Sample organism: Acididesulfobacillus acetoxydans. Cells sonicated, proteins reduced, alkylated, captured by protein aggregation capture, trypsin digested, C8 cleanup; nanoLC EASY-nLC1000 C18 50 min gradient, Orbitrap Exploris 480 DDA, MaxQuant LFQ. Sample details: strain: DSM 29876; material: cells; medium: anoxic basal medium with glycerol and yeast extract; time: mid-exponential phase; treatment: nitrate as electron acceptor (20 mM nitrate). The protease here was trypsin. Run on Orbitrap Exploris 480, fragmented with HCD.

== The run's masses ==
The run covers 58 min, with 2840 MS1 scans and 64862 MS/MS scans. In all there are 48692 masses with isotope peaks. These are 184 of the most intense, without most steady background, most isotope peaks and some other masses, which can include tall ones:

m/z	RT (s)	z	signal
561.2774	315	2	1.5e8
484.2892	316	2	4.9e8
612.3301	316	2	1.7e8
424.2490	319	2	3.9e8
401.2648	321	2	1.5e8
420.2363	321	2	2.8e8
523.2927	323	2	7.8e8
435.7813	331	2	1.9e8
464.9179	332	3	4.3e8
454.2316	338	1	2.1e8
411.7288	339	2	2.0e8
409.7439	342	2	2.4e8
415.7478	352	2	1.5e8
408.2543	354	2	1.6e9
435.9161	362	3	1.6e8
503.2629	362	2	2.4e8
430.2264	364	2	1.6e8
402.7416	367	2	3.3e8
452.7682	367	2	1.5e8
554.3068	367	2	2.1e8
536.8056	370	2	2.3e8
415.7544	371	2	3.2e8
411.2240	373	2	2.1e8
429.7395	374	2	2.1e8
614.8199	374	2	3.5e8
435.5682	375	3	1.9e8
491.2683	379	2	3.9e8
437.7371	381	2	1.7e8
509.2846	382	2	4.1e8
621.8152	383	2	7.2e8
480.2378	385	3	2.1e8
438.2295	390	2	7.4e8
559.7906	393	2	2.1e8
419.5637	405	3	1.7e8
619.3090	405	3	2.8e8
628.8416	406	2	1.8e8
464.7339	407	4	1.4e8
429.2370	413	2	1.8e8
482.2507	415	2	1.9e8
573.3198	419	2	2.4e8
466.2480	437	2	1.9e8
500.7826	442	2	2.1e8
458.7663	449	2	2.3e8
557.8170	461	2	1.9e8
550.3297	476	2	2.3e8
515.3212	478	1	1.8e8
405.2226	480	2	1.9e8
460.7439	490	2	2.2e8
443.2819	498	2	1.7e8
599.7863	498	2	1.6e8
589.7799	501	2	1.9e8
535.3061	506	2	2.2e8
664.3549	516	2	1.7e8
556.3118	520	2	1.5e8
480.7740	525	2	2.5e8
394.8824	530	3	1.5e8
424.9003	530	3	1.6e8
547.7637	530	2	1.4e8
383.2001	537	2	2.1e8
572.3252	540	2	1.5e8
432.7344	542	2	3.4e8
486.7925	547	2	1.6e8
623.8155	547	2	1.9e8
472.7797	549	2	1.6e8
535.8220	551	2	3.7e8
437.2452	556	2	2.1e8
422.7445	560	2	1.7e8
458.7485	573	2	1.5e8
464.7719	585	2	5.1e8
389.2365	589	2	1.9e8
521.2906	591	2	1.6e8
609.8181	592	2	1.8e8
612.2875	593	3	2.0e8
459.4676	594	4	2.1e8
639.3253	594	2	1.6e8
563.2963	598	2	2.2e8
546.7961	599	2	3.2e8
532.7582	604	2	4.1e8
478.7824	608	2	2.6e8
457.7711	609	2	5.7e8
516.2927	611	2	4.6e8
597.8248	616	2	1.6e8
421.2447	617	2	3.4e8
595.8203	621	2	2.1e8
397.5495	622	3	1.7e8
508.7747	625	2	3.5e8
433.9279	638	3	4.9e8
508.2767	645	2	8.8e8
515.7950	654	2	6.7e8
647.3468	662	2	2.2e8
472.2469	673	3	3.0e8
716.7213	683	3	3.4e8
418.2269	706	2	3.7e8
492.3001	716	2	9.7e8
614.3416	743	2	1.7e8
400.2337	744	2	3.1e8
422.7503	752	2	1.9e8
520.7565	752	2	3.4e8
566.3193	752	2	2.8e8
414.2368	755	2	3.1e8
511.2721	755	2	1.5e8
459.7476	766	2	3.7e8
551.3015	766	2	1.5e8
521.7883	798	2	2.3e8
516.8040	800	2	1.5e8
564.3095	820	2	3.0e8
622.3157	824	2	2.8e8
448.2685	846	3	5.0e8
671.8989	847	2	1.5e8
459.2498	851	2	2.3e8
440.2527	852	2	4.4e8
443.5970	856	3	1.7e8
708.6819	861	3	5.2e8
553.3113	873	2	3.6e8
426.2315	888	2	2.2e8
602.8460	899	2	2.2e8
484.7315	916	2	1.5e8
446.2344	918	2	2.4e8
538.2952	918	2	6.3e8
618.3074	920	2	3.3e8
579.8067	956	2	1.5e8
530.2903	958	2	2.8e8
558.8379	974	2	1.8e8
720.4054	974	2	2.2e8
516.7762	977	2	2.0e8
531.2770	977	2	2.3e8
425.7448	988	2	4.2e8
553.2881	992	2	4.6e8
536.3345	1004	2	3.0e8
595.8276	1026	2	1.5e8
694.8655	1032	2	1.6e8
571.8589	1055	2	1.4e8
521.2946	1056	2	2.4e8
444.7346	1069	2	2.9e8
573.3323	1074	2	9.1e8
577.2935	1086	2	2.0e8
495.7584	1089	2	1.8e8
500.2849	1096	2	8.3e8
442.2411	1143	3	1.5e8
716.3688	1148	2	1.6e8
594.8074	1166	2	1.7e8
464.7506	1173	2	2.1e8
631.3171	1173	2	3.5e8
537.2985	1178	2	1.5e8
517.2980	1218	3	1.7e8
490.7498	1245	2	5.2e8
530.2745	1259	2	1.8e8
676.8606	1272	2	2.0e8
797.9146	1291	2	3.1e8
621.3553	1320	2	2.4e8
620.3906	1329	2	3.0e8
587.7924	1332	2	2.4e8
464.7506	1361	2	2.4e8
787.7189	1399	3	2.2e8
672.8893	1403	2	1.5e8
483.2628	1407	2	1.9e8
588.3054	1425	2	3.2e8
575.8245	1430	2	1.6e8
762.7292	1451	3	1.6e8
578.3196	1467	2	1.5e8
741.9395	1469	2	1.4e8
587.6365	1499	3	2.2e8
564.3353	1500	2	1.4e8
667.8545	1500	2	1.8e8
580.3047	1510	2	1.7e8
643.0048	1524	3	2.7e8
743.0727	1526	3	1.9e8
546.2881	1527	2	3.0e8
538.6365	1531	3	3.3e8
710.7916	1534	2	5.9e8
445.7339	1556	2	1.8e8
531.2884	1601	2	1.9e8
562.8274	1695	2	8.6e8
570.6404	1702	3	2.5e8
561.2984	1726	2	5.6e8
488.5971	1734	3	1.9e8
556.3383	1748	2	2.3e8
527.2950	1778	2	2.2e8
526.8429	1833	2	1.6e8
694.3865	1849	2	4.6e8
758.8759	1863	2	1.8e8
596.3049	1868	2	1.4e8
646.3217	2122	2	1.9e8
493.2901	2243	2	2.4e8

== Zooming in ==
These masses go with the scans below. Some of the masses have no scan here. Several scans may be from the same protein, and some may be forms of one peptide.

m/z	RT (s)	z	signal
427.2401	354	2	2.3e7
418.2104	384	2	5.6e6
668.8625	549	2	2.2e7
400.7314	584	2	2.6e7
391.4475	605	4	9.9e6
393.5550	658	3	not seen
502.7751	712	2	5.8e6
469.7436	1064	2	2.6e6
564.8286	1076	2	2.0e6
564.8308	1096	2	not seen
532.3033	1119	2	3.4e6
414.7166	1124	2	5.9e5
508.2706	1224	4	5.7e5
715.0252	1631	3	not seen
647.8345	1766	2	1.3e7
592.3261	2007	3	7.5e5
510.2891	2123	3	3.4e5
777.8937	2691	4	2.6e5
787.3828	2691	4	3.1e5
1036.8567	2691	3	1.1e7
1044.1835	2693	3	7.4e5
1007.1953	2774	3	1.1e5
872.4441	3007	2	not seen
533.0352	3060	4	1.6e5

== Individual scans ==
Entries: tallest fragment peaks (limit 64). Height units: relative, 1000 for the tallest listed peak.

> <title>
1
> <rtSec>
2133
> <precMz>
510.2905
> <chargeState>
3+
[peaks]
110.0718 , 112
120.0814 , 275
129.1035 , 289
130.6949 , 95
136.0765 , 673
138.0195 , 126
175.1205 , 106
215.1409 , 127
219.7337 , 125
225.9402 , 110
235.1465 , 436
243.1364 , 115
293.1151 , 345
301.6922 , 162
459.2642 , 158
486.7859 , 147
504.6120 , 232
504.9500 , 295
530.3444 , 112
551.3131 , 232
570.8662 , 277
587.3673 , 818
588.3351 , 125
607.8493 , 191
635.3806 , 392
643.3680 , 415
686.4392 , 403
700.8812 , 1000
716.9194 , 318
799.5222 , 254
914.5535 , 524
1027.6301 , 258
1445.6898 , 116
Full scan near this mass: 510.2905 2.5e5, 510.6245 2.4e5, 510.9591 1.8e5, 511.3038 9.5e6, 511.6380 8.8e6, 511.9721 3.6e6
Ion assignments: nothing assigned
Rank 1: unknown

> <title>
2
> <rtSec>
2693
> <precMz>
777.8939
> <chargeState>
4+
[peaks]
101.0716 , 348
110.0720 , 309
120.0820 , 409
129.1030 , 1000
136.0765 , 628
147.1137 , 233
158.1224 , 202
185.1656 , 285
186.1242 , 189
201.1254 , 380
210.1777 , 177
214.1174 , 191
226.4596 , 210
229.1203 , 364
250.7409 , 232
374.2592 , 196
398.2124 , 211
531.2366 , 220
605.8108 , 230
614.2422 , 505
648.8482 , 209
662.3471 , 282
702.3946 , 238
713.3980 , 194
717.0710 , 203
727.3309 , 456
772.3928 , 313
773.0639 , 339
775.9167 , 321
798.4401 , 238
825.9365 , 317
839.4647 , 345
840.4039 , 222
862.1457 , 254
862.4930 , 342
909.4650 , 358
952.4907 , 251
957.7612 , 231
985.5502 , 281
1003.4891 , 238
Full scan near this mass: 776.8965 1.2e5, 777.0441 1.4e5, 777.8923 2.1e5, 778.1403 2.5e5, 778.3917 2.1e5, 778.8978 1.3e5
Ion assignments:
614.2422 → y5
727.3309 → y6 +L
840.4039 → y7 +L
229.1203 → b2 +VE
605.8108 → b11^2
662.3471 → b12^2 +L
775.9167 → b14^2 +LN
201.1254 → a2
101.0716 → immonium Q
110.0720 → immonium H
136.0765 → immonium Y
Rank 1: VEADDLKPLDNLLNVQQYEALLAEEEH [high, 90%]

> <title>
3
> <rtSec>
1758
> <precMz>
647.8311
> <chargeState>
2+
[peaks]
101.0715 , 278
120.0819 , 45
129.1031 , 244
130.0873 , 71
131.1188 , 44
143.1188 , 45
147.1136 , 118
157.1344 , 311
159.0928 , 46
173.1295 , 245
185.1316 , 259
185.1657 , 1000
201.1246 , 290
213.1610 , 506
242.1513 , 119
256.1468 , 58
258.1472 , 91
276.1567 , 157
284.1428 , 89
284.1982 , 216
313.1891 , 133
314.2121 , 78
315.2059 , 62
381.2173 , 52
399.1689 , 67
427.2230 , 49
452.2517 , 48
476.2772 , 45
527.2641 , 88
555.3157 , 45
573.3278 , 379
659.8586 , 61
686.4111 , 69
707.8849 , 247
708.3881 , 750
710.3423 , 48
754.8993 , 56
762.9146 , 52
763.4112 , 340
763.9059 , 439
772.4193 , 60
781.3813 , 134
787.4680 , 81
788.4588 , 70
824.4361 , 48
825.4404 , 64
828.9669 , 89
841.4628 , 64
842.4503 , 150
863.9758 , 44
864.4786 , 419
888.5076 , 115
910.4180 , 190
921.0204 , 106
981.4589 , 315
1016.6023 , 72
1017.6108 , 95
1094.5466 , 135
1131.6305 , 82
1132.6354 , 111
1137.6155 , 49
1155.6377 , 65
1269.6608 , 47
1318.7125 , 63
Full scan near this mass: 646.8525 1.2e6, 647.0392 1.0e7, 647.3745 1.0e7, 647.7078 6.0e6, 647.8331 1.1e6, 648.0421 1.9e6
Ion assignments:
147.1136 → y1 +K
381.2173 → y3 +YA
452.2517 → y4 +A
710.3423 → y6 +EE
781.3813 → y7 +A
910.4180 → y8 +E
981.4589 → y9 +A
1094.5466 → y10 +L
201.1246 → b2 +SL
314.2121 → b3 +L
129.1031 → y1-18
130.0873 → y1-17
173.1295 → a2
Rank 1: SLLAEAEEAYAK [very high, 99%]
Likely co-fragmented peptide: VLAIQPWDKTTLPSIEK, 3+, precursor 647.04. Ions: b2 213.1610, y2 276.1567, b3 284.1982, y4 476.2772, y5 573.3278, y6 686.4111, y7 787.4680, y8 888.5076, y9 1016.6023, y10 1131.6305

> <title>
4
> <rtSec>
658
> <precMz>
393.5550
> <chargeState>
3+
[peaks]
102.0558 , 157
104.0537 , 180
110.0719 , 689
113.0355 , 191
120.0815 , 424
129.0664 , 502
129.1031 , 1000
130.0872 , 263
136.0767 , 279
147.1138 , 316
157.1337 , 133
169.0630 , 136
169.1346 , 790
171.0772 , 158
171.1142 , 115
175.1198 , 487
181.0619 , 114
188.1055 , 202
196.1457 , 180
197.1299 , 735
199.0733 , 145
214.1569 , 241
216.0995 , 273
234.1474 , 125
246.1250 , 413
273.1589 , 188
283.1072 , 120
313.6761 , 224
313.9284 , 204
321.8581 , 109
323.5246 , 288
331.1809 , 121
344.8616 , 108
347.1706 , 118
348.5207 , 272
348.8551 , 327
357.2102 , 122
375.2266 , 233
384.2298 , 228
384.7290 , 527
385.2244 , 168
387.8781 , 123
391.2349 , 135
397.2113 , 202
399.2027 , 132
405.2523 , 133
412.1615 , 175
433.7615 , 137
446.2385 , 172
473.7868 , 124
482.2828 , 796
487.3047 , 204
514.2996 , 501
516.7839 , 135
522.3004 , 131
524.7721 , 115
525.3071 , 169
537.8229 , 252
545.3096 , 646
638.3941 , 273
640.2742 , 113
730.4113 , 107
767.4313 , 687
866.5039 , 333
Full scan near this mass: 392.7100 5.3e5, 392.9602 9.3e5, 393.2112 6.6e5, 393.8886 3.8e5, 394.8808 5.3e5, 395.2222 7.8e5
Ion assignments:
147.1138 → y1 +K
234.1474 → y2 +S
397.2113 → y3 +Y
525.3071 → y4 +K
638.3941 → y5 +L
767.4313 → y6 +E
866.5039 → y7 +V
482.2828 → y8^2 +P
321.8581 → y8^3
216.0995 → b2 +TN
129.1031 → y1-18
130.0872 → y1-17
199.0733 → b2-17
188.1055 → a2
387.8781 → prec-17^3
405.2523 → int. LKY
102.0558 → immonium E
136.0767 → immonium Y
Rank 1: TNPVELKYSK [very high, 99%]

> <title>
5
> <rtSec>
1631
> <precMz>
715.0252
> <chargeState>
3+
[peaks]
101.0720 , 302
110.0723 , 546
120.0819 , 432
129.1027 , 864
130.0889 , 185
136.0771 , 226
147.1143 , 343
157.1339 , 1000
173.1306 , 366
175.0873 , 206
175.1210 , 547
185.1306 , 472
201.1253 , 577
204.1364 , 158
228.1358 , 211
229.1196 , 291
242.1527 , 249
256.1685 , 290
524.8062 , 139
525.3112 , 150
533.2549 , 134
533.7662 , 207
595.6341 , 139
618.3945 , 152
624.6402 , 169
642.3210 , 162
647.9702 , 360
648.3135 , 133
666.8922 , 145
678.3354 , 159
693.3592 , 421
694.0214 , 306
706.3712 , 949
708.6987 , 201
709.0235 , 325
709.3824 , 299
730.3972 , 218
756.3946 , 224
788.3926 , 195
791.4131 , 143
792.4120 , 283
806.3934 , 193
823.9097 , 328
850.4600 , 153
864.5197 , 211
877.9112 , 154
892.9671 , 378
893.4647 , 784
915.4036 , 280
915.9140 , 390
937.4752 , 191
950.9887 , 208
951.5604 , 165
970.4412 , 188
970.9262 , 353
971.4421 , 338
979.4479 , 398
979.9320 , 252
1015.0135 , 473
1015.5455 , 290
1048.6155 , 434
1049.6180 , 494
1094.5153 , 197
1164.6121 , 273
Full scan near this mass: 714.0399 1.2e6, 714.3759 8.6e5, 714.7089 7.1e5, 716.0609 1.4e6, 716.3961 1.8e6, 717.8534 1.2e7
Ion assignments: nothing assigned
Rank 1: unknown

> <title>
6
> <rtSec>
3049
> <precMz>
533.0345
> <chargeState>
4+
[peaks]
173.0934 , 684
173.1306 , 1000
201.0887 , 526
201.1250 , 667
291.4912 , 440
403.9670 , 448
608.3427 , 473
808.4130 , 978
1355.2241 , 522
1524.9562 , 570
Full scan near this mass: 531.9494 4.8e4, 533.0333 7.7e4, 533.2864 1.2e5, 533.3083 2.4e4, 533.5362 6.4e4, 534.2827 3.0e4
Ion assignments:
608.3427 → y10^2
808.4130 → y14^2
201.1250 → b2 +SL
173.1306 → a2
173.0934 → int. TA
201.0887 → int. AE
Rank 1: SLLAEAEEAYAKLTAHFHK [low, 60%]

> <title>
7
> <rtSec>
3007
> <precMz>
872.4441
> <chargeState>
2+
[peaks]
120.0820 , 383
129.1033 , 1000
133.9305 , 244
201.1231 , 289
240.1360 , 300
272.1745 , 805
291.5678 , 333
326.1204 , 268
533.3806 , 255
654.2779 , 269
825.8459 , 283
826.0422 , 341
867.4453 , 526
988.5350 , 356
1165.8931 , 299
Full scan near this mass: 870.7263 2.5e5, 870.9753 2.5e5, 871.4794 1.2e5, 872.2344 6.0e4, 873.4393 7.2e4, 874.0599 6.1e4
Ion assignments:
272.1745 → y2 +PR
201.1231 → b2 +TV
Rank 1: TVNGISDLNGAVEAMPR [low, 45%]

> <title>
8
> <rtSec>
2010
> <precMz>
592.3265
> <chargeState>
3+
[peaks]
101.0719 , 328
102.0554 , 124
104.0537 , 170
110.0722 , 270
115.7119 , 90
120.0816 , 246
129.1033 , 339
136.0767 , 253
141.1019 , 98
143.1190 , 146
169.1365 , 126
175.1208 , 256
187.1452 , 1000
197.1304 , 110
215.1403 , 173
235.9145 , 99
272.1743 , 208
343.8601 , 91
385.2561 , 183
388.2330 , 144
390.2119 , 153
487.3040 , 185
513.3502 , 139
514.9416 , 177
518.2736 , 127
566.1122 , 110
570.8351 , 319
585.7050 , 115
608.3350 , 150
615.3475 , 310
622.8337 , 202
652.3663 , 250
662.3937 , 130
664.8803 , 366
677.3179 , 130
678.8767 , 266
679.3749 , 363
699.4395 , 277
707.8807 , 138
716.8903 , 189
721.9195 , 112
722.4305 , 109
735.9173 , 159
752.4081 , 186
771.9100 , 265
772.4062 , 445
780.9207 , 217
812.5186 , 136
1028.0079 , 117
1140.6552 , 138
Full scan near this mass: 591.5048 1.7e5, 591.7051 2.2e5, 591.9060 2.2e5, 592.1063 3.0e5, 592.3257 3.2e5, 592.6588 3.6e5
Ion assignments:
175.1208 → y1 +R
272.1743 → y2 +P
385.2561 → y3 +I
513.3502 → y4 +K
699.4395 → y5 +W
812.5186 → y6 +I
1140.6552 → y9 +AEQ
570.8351 → y9^2
652.3663 → y10^2 +Y
716.8903 → y11^2 +E
780.9207 → y12^2 +Q
215.1403 → b2 +TI
752.4081 → b12^2
707.8807 → y11-18^2
771.9100 → y12-18^2
772.4062 → y12-17^2
197.1304 → b2-18
187.1452 → a2
101.0719 → immonium Q
102.0554 → immonium E
136.0767 → immonium Y
Rank 1: TIQEYAEQIWKIPR [very high, 99%]

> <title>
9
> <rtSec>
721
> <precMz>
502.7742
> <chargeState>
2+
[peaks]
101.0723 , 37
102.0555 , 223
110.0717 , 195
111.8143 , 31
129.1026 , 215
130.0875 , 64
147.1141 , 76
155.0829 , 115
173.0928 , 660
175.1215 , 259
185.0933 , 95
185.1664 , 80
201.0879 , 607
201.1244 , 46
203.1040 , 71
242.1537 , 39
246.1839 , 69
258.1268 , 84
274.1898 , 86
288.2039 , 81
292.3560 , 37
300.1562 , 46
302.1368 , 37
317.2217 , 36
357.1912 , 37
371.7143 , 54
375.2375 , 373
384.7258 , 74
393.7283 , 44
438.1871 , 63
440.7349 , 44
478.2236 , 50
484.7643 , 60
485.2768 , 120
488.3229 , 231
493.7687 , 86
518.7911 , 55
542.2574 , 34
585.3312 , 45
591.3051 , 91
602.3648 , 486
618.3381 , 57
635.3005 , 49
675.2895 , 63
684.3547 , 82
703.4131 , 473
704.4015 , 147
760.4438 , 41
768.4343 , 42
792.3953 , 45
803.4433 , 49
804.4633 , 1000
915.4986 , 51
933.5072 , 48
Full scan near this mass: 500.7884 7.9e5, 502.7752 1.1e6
Ion assignments:
147.1141 → y1 +K
478.2236 → y4 +SDE
591.3051 → y5 +I
803.4433 → y7 +VI
201.0879 → b2 +AE
300.1562 → b3 +V
129.1026 → y1-18
130.0875 → y1-17
173.0928 → a2
493.7687 → prec-17^2
102.0555 → immonium E
Rank 1: AEVIISDEK isolated at M+1 [low, 40%]

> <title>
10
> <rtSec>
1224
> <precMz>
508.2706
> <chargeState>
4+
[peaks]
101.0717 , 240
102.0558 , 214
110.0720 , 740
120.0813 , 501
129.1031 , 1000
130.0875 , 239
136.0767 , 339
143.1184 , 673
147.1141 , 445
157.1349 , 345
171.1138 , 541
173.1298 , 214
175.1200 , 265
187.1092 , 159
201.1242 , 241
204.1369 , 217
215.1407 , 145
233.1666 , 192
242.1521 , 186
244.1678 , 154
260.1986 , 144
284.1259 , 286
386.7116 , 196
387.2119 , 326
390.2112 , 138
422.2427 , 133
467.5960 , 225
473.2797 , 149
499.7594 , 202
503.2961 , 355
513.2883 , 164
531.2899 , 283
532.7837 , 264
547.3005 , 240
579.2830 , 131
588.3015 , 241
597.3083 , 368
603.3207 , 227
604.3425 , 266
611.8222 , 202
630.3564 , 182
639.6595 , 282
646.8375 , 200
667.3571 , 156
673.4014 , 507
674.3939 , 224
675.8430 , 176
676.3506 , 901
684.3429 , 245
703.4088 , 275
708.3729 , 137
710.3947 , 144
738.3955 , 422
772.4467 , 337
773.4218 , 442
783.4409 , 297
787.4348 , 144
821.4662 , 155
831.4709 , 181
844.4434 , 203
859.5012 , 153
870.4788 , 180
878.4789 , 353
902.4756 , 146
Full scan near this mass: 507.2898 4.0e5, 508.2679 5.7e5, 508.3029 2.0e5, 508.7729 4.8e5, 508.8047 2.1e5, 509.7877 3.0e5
Ion assignments:
147.1141 → y1 +K
204.1369 → y2 +G
422.2427 → y4 +FA
783.4409 → y7 +TFI
532.7837 → y10^2 +GSH
597.3083 → y11^2 +E
646.8375 → y12^2 +V
639.6595 → y18^3
242.1521 → b2 +LQ
513.2883 → b4 +RD
667.3571 → b6 +PG
738.3955 → b7 +A
129.1031 → y1-18
130.0875 → y1-17
187.1092 → y2-17
588.3015 → y11-18^2
710.3947 → a7
101.0717 → immonium Q
102.0558 → immonium E
110.0720 → immonium H
120.0813 → immonium F
Rank 1: LQRDPGAVEGSHTFIFAGK [very high, 99%]

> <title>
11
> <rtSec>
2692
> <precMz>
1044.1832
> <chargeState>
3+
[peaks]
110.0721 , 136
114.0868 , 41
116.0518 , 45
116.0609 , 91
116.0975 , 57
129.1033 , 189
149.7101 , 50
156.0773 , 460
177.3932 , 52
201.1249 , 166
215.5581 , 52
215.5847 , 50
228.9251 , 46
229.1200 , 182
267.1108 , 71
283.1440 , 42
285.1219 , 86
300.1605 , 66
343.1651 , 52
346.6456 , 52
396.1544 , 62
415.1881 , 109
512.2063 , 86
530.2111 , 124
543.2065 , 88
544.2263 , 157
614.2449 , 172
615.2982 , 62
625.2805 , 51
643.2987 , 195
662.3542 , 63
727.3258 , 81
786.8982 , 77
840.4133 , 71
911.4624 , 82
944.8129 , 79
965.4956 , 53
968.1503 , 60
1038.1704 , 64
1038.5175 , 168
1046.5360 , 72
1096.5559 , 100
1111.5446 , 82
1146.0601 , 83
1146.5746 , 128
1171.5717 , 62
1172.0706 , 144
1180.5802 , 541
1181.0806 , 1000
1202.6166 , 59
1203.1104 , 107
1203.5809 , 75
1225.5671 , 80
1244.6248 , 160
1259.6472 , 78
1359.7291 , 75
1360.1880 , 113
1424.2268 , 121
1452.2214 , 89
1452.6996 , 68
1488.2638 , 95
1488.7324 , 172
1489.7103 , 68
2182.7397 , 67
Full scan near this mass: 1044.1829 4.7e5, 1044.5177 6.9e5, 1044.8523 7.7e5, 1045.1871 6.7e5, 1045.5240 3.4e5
Against scan 2, the neutral mass is about 21.98 Da heavier. Recurring here: scan 2's b2, b12^2, y5, y6 and y7.
Ion assignments:
156.0773 → y1 +H
285.1219 → y2 +E
543.2065 → y4 +EE
614.2449 → y5 +A
727.3258 → y6 +L
840.4133 → y7 +L
911.4624 → y8 +A
1180.5802 → y20^2
1244.6248 → y21^2 +K
968.1503 → y25^3
229.1200 → b2 +VE
300.1605 → b3 +A
415.1881 → b4 +D
530.2111 → b5 +D
643.2987 → b6 +L
1096.5559 → b10
662.3542 → b12^2 +NL
1146.0601 → b20^2
1202.6166 → b21^2 +L
267.1108 → y2-18
396.1544 → y3-18
1171.5717 → y20-18^2
1172.0706 → y20-17^2
512.2063 → b5-18
625.2805 → b6-18
201.1249 → a2
615.2982 → a6
1038.1704 → prec-18^3
1038.5175 → prec-17^3
343.1651 → int. LDN
110.0721 → immonium H
1181.0806 → y20^2 iso1
1203.1104 → b21^2 iso1
Rank 1: VEADDLKPLDNLLNVQQYEALLAEEEH plus a sodium ion in place of a proton (+21.982 Da), site not determined [high, 90%]

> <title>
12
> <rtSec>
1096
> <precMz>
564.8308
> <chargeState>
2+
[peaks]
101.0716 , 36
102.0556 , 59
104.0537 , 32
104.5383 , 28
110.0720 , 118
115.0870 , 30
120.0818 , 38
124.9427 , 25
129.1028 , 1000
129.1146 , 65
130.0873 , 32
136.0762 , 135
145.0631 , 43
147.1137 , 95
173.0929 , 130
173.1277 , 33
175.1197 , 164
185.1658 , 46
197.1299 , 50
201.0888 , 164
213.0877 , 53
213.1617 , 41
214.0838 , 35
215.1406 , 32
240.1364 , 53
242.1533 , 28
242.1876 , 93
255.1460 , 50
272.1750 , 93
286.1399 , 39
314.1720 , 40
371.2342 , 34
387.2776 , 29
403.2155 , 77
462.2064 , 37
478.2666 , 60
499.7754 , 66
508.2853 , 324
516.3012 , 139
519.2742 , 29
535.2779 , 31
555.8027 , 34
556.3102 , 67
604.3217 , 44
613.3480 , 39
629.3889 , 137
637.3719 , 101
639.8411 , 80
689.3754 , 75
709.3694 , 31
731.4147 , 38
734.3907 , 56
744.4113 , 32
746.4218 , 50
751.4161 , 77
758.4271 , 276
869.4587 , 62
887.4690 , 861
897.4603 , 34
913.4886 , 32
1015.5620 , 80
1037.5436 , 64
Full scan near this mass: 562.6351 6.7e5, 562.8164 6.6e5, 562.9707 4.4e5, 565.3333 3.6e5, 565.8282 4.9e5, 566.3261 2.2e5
Ion assignments:
175.1197 → y1 +R
272.1750 → y2 +P
403.2155 → y3 +M
516.3012 → y4 +L
629.3889 → y5 +L
758.4271 → y6 +E
887.4690 → y7 +E
1015.5620 → y8 +K
508.2853 → y8^2
242.1876 → b2 +IK
371.2342 → b3 +E
613.3480 → b5 +EL
255.1460 → y2-17
869.4587 → y7-18
499.7754 → y8-17^2
556.3102 → prec-17^2
102.0556 → immonium E
104.0537 → immonium M
129.1146 → immonium R
Rank 1: IKEELLMPR [very high, 99%]

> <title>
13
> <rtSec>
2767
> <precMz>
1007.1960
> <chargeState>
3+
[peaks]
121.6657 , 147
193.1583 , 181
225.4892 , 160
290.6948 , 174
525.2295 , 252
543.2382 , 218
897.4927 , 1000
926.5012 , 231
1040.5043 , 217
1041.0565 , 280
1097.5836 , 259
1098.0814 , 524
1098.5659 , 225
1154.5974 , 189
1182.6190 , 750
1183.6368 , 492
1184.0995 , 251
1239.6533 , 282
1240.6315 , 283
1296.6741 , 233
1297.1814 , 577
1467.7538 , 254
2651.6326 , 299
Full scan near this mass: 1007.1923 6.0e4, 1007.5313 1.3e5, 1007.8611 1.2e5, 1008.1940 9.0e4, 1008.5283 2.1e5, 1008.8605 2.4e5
Ion assignments:
897.4927 → y10
926.5012 → y18^2
1097.5836 → y21^2 +NLD
1182.6190 → y23^2 +GI
1296.6741 → y25^2 +DL
543.2382 → b5
525.2295 → b5-18
1098.0814 → y21^2 iso1
1297.1814 → y25^2 iso1
Rank 1: EGLQDLGINLDELLRQEADPGLGNGGLGR [low, 60%]

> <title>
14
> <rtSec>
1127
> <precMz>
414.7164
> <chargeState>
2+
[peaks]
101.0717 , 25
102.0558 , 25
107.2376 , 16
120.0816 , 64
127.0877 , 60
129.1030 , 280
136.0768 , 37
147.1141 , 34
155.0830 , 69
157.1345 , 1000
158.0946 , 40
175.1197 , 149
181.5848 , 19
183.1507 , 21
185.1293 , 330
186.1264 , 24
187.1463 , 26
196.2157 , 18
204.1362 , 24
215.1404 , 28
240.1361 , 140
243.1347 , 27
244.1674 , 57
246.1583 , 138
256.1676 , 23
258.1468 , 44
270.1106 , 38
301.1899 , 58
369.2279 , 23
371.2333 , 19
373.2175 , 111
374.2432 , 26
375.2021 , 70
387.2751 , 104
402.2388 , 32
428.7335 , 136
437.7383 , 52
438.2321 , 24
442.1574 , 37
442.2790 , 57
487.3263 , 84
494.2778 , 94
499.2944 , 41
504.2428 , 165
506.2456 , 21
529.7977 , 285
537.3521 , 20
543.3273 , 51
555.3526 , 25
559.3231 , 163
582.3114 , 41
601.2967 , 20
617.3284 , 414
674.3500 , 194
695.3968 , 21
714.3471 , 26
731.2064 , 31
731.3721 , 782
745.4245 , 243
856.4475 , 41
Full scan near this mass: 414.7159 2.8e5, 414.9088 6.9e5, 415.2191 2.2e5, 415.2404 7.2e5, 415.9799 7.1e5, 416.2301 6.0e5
Ion assignments:
175.1197 → y1 +R
387.2751 → y3 +LV
559.3231 → y5 +GD
674.3500 → y6 +D
731.3721 → y7 +G
155.0830 → b2 +PG
270.1106 → b3 +D
442.1574 → b5 +GD
158.0946 → y1-17
714.3471 → y7-17
127.0877 → a2
Rank 1: PGDGDLVR [very high, 98%]

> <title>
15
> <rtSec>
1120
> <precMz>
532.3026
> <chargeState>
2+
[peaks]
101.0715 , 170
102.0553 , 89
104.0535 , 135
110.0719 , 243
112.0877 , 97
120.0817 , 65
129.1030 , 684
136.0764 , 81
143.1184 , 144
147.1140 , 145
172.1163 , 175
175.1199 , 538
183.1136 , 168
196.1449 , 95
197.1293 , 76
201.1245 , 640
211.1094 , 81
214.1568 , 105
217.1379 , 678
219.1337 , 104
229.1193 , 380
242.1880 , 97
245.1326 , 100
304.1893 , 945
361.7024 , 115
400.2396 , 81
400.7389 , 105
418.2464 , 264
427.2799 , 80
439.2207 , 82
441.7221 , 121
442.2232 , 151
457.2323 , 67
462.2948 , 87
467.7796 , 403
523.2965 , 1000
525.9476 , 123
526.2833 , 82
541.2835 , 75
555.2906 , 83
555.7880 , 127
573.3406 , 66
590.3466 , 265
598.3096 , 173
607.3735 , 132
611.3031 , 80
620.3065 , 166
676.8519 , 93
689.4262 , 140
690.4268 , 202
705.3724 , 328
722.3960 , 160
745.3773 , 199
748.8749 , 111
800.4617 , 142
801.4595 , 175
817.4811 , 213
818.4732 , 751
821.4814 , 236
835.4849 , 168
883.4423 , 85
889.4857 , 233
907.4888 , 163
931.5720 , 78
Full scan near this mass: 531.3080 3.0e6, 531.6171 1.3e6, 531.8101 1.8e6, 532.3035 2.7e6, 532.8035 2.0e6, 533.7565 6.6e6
Ion assignments:
175.1199 → y1 +R
607.3735 → y4 +YIR
304.1893 → y4^2
722.3960 → y5 +D
361.7024 → y5^2
835.4849 → y6 +L
418.2464 → y6^2
467.7796 → y7^2 +V
229.1193 → b2 +EV
457.2323 → b4 +LD
889.4857 → b7 +YIR
427.2799 → y3-17
590.3466 → y4-17
705.3724 → y5-17
817.4811 → y6-18
211.1094 → b2-18
439.2207 → b4-18
102.0553 → a1
201.1245 → a2
523.2965 → prec-18^2
112.0877 → immonium R-17
136.0764 → immonium Y
Rank 1: EVLDYIRR [very high, 99%]

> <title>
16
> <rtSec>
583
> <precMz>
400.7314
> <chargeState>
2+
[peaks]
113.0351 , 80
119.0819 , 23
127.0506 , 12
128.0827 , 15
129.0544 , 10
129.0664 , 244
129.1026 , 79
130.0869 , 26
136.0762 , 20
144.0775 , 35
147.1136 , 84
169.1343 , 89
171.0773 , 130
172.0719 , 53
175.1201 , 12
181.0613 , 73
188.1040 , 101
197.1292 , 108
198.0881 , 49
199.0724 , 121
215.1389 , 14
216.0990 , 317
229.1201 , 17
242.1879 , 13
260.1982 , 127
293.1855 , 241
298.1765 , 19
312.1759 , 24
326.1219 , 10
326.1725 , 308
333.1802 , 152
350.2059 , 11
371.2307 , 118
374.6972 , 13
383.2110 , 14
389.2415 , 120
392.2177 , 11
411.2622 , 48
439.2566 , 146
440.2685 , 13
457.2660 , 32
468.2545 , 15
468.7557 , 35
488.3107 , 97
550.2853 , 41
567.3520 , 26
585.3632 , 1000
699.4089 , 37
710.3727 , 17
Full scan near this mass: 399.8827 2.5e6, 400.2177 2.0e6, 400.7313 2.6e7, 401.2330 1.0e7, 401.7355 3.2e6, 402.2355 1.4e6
Against scan 4, this peptide measures about 378.19 Da lighter. Shared peaks include that scan's b2 and y1. Moved by the same mass, divided by the ion's charge: that scan's y5 to 260.1982 (y2 here), y6 to 389.2415 (y3 here), y7 to 488.3107 (y4 here), y8^2 to 293.1855 (y5^2 here).
Ion assignments:
147.1136 → y1 +K
260.1982 → y2 +L
389.2415 → y3 +E
488.3107 → y4 +V
585.3632 → y5 +P
293.1855 → y5^2
699.4089 → y6 +N
350.2059 → y6^2
216.0990 → b2 +TN
129.1026 → y1-18
130.0869 → y1-17
242.1879 → y2-18
371.2307 → y3-18
567.3520 → y5-18
198.0881 → b2-18
199.0724 → b2-17
188.1040 → a2
392.2177 → prec-17^2
169.1343 → int. PV-28
197.1292 → int. PV
229.1201 → int. VE
326.1725 → int. PVE
439.2566 → int. PVEL
Rank 1: TNPVELK [very high, 99%]

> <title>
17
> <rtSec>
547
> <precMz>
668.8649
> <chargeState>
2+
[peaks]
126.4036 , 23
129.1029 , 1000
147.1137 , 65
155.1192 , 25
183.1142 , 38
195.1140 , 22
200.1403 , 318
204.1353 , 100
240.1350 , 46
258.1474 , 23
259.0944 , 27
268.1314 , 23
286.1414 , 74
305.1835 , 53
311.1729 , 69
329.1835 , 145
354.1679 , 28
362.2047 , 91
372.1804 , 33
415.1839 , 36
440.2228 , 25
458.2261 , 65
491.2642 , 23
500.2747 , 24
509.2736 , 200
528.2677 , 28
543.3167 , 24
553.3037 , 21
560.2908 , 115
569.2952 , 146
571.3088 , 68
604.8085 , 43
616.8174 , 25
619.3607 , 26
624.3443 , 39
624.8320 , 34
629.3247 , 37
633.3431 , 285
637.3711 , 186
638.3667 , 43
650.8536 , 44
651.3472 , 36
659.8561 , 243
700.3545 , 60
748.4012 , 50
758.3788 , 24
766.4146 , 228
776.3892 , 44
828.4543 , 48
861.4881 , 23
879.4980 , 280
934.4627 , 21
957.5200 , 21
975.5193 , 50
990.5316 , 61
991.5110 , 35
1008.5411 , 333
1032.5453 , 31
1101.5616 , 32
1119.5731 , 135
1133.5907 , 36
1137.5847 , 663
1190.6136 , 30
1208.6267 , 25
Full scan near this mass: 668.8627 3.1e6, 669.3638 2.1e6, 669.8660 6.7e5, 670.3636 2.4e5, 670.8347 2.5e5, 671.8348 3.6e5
Ion assignments:
147.1137 → y1 +K
204.1353 → y2 +G
305.1835 → y3 +T
362.2047 → y4 +G
509.2736 → y5 +F
637.3711 → y6 +K
766.4146 → y7 +E
879.4980 → y8 +L
1008.5411 → y9 +E
1137.5847 → y10 +E
569.2952 → y10^2
633.3431 → y11^2 +K
200.1403 → b2 +AK
329.1835 → b3 +E
458.2261 → b4 +E
571.3088 → b5 +L
700.3545 → b6 +E
828.4543 → b7 +K
975.5193 → b8 +F
1032.5453 → b9 +G
1133.5907 → b10 +T
1190.6136 → b11 +G
129.1029 → y1-18
491.2642 → y5-18
619.3607 → y6-18
748.4012 → y7-18
861.4881 → y8-18
990.5316 → y9-18
991.5110 → y9-17
1119.5731 → y10-18
560.2908 → y10-18^2
624.3443 → y11-18^2
624.8320 → y11-17^2
183.1142 → b2-17
311.1729 → b3-18
553.3037 → b5-18
543.3167 → a5
659.8561 → prec-18^2
240.1350 → int. KE-18
258.1474 → int. KE
259.0944 → int. EE
354.1679 → int. EEL-18
372.1804 → int. EEL
500.2747 → int. KEEL
Rank 1: AKEELEKFGTGK [very high, 99%]

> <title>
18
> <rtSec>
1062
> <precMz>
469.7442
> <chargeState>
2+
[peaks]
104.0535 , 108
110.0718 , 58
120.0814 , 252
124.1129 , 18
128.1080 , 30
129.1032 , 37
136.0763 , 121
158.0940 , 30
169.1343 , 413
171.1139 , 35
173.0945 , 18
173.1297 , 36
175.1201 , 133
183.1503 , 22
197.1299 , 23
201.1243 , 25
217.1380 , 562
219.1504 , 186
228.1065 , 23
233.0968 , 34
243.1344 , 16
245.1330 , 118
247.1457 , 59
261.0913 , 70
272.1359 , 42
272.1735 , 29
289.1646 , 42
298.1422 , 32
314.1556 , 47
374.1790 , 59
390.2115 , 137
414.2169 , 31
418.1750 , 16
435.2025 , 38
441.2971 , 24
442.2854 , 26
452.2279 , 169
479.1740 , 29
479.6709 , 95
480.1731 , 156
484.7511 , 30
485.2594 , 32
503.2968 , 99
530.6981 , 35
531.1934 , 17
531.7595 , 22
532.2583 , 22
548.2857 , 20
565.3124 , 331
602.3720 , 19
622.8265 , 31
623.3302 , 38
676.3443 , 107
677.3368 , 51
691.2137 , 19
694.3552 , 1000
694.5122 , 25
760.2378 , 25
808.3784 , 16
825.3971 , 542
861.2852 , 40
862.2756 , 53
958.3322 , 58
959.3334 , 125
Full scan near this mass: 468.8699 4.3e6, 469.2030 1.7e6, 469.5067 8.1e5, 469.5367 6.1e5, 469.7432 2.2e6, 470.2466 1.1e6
Ion assignments:
175.1201 → y1 +R
289.1646 → y2 +N
452.2279 → y3 +Y
565.3124 → y4 +L
694.3552 → y5 +E
825.3971 → y6 +M
245.1330 → b2 +IM
374.1790 → b3 +E
158.0940 → y1-17
272.1359 → y2-17
435.2025 → y3-17
548.2857 → y4-17
676.3443 → y5-18
808.3784 → y6-17
217.1380 → a2
233.0968 → int. ME-28
243.1344 → int. EL
261.0913 → int. ME
104.0535 → immonium M
136.0763 → immonium Y
Rank 1: IMELYNR [very high, 99%]

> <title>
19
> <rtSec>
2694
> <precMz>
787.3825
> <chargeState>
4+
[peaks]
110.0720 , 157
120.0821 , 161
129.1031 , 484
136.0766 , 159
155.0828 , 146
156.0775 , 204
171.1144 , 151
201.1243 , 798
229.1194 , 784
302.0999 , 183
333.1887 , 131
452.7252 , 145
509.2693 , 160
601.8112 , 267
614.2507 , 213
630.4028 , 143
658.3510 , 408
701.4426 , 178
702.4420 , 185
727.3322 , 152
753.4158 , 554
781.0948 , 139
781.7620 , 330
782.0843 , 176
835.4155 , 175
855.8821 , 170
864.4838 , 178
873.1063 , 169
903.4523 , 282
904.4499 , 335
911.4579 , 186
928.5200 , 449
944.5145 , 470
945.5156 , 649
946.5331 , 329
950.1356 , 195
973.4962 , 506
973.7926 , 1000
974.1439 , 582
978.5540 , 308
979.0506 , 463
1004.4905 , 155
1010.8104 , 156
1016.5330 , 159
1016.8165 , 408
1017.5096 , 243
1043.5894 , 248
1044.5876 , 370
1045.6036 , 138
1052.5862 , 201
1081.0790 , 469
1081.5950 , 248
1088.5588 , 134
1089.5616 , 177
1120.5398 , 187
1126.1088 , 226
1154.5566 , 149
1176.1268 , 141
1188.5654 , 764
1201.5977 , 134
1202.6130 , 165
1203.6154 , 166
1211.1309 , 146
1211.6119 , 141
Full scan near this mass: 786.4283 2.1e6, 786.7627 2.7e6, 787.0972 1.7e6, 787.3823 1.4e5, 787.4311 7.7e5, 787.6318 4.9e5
Ion assignments:
156.0775 → y1 +H
614.2507 → y5
727.3322 → y6 +L
911.4579 → y8 +AL
855.8821 → y14^2
1188.5654 → y20^2
835.4155 → y21^3 +K
873.1063 → y22^3 +L
229.1194 → b2 +VE
944.5145 → b17-18^2
1201.5977 → b21-18^2
201.1243 → a2
302.0999 → int. ADD
110.0720 → immonium H
136.0766 → immonium Y
Rank 1: VEADDLKPLDNLLNVQQYEALLAEEEH + a calcium ion in place of two protons (+37.947 Da) (site open) [low, 40%]

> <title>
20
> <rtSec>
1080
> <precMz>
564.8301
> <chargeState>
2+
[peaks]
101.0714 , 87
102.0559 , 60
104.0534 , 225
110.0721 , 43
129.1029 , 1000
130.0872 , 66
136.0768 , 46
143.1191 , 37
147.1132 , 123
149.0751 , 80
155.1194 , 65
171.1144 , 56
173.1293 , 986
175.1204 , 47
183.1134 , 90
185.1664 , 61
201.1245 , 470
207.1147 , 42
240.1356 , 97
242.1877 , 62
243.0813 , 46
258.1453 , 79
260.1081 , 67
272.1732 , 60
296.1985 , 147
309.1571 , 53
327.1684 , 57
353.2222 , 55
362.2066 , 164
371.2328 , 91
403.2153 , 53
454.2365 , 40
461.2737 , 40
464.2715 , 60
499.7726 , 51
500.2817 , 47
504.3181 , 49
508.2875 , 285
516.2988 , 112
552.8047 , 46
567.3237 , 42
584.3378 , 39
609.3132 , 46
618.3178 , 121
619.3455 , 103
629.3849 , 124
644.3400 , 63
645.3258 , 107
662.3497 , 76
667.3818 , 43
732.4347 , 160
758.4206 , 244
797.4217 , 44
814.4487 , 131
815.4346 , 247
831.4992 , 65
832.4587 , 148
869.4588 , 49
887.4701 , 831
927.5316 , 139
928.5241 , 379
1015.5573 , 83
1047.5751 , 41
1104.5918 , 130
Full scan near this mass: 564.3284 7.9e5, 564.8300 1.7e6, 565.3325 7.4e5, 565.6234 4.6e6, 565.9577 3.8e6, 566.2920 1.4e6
The same precursor as scan 12 and at about the same time. Recurring here: that scan's y2, y3, y4, y5, y6, y7, y8 and y8^2.
Ion assignments:
175.1204 → y1 +R
272.1732 → y2 +P
403.2153 → y3 +M
516.2988 → y4 +L
629.3849 → y5 +L
758.4206 → y6 +E
887.4701 → y7 +E
1015.5573 → y8 +K
508.2875 → y8^2
242.1877 → b2 +IK
371.2328 → b3 +E
869.4588 → y7-18
499.7726 → y8-17^2
353.2222 → b3-18
102.0559 → immonium E
104.0534 → immonium M
Rank 1: IKEELLMPR [very high, 99%]
Likely co-fragmented peptide: MQTVMGSEVLDQKTK, 3+, precursor 565.62. Ions: y1 147.1132, b2 260.1081, y4 504.3181, y5 619.3455, y7 831.4992, y9 1047.5751, y10 1104.5918

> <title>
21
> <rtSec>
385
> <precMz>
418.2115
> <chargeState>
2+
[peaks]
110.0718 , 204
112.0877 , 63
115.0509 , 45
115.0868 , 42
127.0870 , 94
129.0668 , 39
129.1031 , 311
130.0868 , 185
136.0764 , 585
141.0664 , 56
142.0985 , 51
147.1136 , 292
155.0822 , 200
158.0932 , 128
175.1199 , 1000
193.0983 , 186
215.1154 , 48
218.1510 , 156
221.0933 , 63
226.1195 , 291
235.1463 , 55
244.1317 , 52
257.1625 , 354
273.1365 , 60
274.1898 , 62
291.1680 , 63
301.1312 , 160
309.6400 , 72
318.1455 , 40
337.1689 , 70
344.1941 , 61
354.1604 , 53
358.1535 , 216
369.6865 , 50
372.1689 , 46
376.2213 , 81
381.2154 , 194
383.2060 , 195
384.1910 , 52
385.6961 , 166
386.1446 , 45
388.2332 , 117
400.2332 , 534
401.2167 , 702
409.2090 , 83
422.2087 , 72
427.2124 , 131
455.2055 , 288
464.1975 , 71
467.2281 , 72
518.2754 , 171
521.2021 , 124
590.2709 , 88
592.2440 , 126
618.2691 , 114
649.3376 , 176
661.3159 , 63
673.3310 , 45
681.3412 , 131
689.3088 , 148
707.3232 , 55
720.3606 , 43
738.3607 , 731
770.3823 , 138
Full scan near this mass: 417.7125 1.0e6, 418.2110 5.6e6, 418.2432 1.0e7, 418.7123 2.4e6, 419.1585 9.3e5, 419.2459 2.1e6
Ion assignments:
147.1136 → y1 +K
218.1510 → y2 +A
381.2154 → y3 +Y
518.2754 → y4 +H
681.3412 → y5 +Y
738.3607 → y6 +G
369.6865 → y6^2
155.0822 → b2 +PG
318.1455 → b3 +Y
455.2055 → b4 +H
618.2691 → b5 +Y
309.6400 → b5^2
689.3088 → b6 +A
129.1031 → y1-18
130.0868 → y1-17
127.0870 → a2
427.2124 → a4
590.2709 → a5
661.3159 → a6
409.2090 → prec-18^2
358.1535 → int. GYH
372.1689 → int. HYA
464.1975 → int. YHY
110.0718 → immonium H
136.0764 → immonium Y
Rank 1: PGYHYAK [very high, 99%]

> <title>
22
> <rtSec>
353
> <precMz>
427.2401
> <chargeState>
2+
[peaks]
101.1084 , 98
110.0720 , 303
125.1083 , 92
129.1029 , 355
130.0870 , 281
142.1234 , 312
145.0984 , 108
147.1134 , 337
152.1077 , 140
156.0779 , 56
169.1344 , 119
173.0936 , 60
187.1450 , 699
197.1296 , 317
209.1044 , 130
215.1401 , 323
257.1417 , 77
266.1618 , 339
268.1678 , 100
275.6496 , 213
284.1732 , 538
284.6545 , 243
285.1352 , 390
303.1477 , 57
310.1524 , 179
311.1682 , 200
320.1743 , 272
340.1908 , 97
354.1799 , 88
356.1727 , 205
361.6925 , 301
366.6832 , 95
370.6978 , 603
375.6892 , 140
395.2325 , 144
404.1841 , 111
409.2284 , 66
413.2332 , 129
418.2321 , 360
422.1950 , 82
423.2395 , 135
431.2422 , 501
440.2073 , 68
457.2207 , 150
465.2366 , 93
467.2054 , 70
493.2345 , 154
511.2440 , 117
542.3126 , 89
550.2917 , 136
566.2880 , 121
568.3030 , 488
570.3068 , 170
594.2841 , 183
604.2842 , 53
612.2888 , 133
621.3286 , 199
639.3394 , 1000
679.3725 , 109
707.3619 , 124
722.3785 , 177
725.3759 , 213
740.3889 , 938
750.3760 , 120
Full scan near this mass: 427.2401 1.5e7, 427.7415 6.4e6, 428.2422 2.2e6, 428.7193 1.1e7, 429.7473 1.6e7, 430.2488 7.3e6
Ion assignments:
147.1134 → y1 +K
284.1732 → y2 +H
431.2422 → y3 +F
568.3030 → y4 +H
284.6545 → y4^2
639.3394 → y5 +A
320.1743 → y5^2
740.3889 → y6 +T
370.6978 → y6^2
215.1401 → b2 +LT
423.2395 → b4 +AH
570.3068 → b5 +F
707.3619 → b6 +H
129.1029 → y1-18
130.0870 → y1-17
266.1618 → y2-18
413.2332 → y3-18
550.2917 → y4-18
722.3785 → y6-18
361.6925 → y6-18^2
197.1296 → b2-18
268.1678 → b3-18
187.1450 → a2
542.3126 → a5
679.3725 → a6
418.2321 → prec-18^2
145.0984 → int. TA-28
173.0936 → int. TA
209.1044 → int. AH
257.1417 → int. HF-28
285.1352 → int. HF
310.1524 → int. TAH
356.1727 → int. AHF
422.1950 → int. HFH
457.2207 → int. TAHF
493.2345 → int. AHFH
101.1084 → immonium K
110.0720 → immonium H
Rank 1: LTAHFHK [very high, 99%]

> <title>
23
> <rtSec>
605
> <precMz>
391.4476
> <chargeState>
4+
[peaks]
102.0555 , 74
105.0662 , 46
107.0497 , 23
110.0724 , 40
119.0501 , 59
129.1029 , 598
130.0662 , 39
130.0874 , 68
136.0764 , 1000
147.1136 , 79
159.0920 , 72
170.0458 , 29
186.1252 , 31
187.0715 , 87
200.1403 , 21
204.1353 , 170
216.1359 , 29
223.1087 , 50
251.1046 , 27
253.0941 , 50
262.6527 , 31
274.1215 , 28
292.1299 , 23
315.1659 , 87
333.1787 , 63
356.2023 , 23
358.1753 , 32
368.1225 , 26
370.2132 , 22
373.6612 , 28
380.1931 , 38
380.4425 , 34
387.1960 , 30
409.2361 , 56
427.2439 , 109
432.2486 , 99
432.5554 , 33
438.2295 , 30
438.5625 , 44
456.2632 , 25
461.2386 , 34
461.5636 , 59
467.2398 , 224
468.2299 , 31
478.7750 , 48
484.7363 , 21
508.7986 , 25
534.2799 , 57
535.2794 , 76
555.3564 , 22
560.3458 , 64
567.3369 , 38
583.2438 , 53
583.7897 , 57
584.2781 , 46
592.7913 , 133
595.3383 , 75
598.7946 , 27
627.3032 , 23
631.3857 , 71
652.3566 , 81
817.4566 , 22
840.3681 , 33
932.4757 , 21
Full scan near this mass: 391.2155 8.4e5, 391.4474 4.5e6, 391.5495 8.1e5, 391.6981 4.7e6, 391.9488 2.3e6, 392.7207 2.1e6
Ion assignments:
147.1136 → y1 +K
204.1353 → y2 +G
333.1787 → y3 +E
432.2486 → y4 +V
560.3458 → y5 +K
631.3857 → y6 +A
817.4566 → y7 +W
409.2361 → y7^2
535.2794 → y9^2 +HD
592.7913 → y10^2 +D
438.2295 → y11^3 +K
467.2398 → y12^3 +S
251.1046 → b2 +YS
373.6612 → b6^2
129.1029 → y1-18
130.0874 → y1-17
186.1252 → y2-18
315.1659 → y3-18
583.7897 → y10-18^2
584.2781 → y10-17^2
223.1087 → a2
387.1960 → prec-17^4
187.0715 → int. EG
200.1403 → int. AK
216.1359 → int. SK
253.0941 → int. DH
368.1225 → int. DHD
102.0555 → immonium E
110.0724 → immonium H
136.0764 → immonium Y
159.0920 → immonium W
438.5625 → y11^3 iso1
Rank 1: YSKDHDWAKVEGK [very high, 99%]

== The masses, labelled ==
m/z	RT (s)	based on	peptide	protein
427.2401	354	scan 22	LTAHFHK	Probable nitronate monooxygenase (A0A8S0W9N1)
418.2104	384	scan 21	PGYHYAK	Alpha-1,4 glucan phosphorylase (A0A8S0WQQ2)
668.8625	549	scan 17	AKEELEKFGTGK	Probable nitronate monooxygenase (A0A8S0W9N1)
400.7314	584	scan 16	TNPVELK	gcvH
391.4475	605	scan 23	YSKDHDWAKVEGK	gcvH
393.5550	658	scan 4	TNPVELKYSK	gcvH
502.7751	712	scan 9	AEVIISDEK isolated at M+1 (only a guess)	-
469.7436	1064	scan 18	IMELYNR	Alpha-1,4 glucan phosphorylase (A0A8S0WQQ2)
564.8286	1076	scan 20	IKEELLMPR	Glucosamine-6-phosphate isomerase/6-phosphogluconolactonase (A0A8S0X4F7)
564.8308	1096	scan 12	IKEELLMPR	Glucosamine-6-phosphate isomerase/6-phosphogluconolactonase (A0A8S0X4F7)
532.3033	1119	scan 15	EVLDYIRR	Alpha-1,4 glucan phosphorylase (A0A8S0WQQ2)
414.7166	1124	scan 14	PGDGDLVR	Alpha-1,4 glucan phosphorylase (A0A8S0WQQ2)
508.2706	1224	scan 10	LQRDPGAVEGSHTFIFAGK	Alpha-1,4 glucan phosphorylase (A0A8S0WQQ2)
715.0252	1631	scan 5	unassigned	-
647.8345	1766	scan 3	SLLAEAEEAYAK	Probable nitronate monooxygenase (A0A8S0W9N1)
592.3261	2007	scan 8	TIQEYAEQIWKIPR	Alpha-1,4 glucan phosphorylase (A0A8S0WQQ2)
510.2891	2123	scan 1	unassigned	-
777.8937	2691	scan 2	VEADDLKPLDNLLNVQQYEALLAEEEH	gcvH
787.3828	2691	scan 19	VEADDLKPLDNLLNVQQYEALLAEEEH with a calcium ion in place of two protons (+37.947 Da); the site is not settled (only a guess)	gcvH, if the peptide is right
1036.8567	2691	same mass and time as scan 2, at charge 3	VEADDLKPLDNLLNVQQYEALLAEEEH	gcvH
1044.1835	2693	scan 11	VEADDLKPLDNLLNVQQYEALLAEEEH with a sodium ion in place of a proton (+21.982 Da) (unlocalised)	gcvH
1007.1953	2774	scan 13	EGLQDLGINLDELLRQEADPGLGNGGLGR (uncertain)	Alpha-1,4 glucan phosphorylase (A0A8S0WQQ2), if the peptide is right
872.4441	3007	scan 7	TVNGISDLNGAVEAMPR (only a guess)	Glucosamine-6-phosphate isomerase/6-phosphogluconolactonase (A0A8S0X4F7), if the peptide is right
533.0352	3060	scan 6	SLLAEAEEAYAKLTAHFHK (uncertain)	Probable nitronate monooxygenase (A0A8S0W9N1), if the peptide is right

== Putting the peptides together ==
- Scans 2, 4, 11, 16 and 23: 4 peptides of Glycine cleavage system H protein (gcvH, A0A8S0VYB5). These scans cover residues 2-21 and 103-129 of its 129 residues. Scan 19 may belong here too.
- Scans 3, 17 and 22: 3 peptides of Probable nitronate monooxygenase (DEACI_0862, A0A8S0W9N1). These scans cover residues 258-269 and 305-323 of its 323 residues. Scan 6 may belong here too.
- Scans 8, 10, 14, 15, 18 and 21: 6 peptides of Alpha-1,4 glucan phosphorylase (DEACI_0807, A0A8S0WQQ2). These scans cover residues 396-403, 557-582, 585-591, 691-698 and 791-804 of its 806 residues. Scan 13 may belong here too.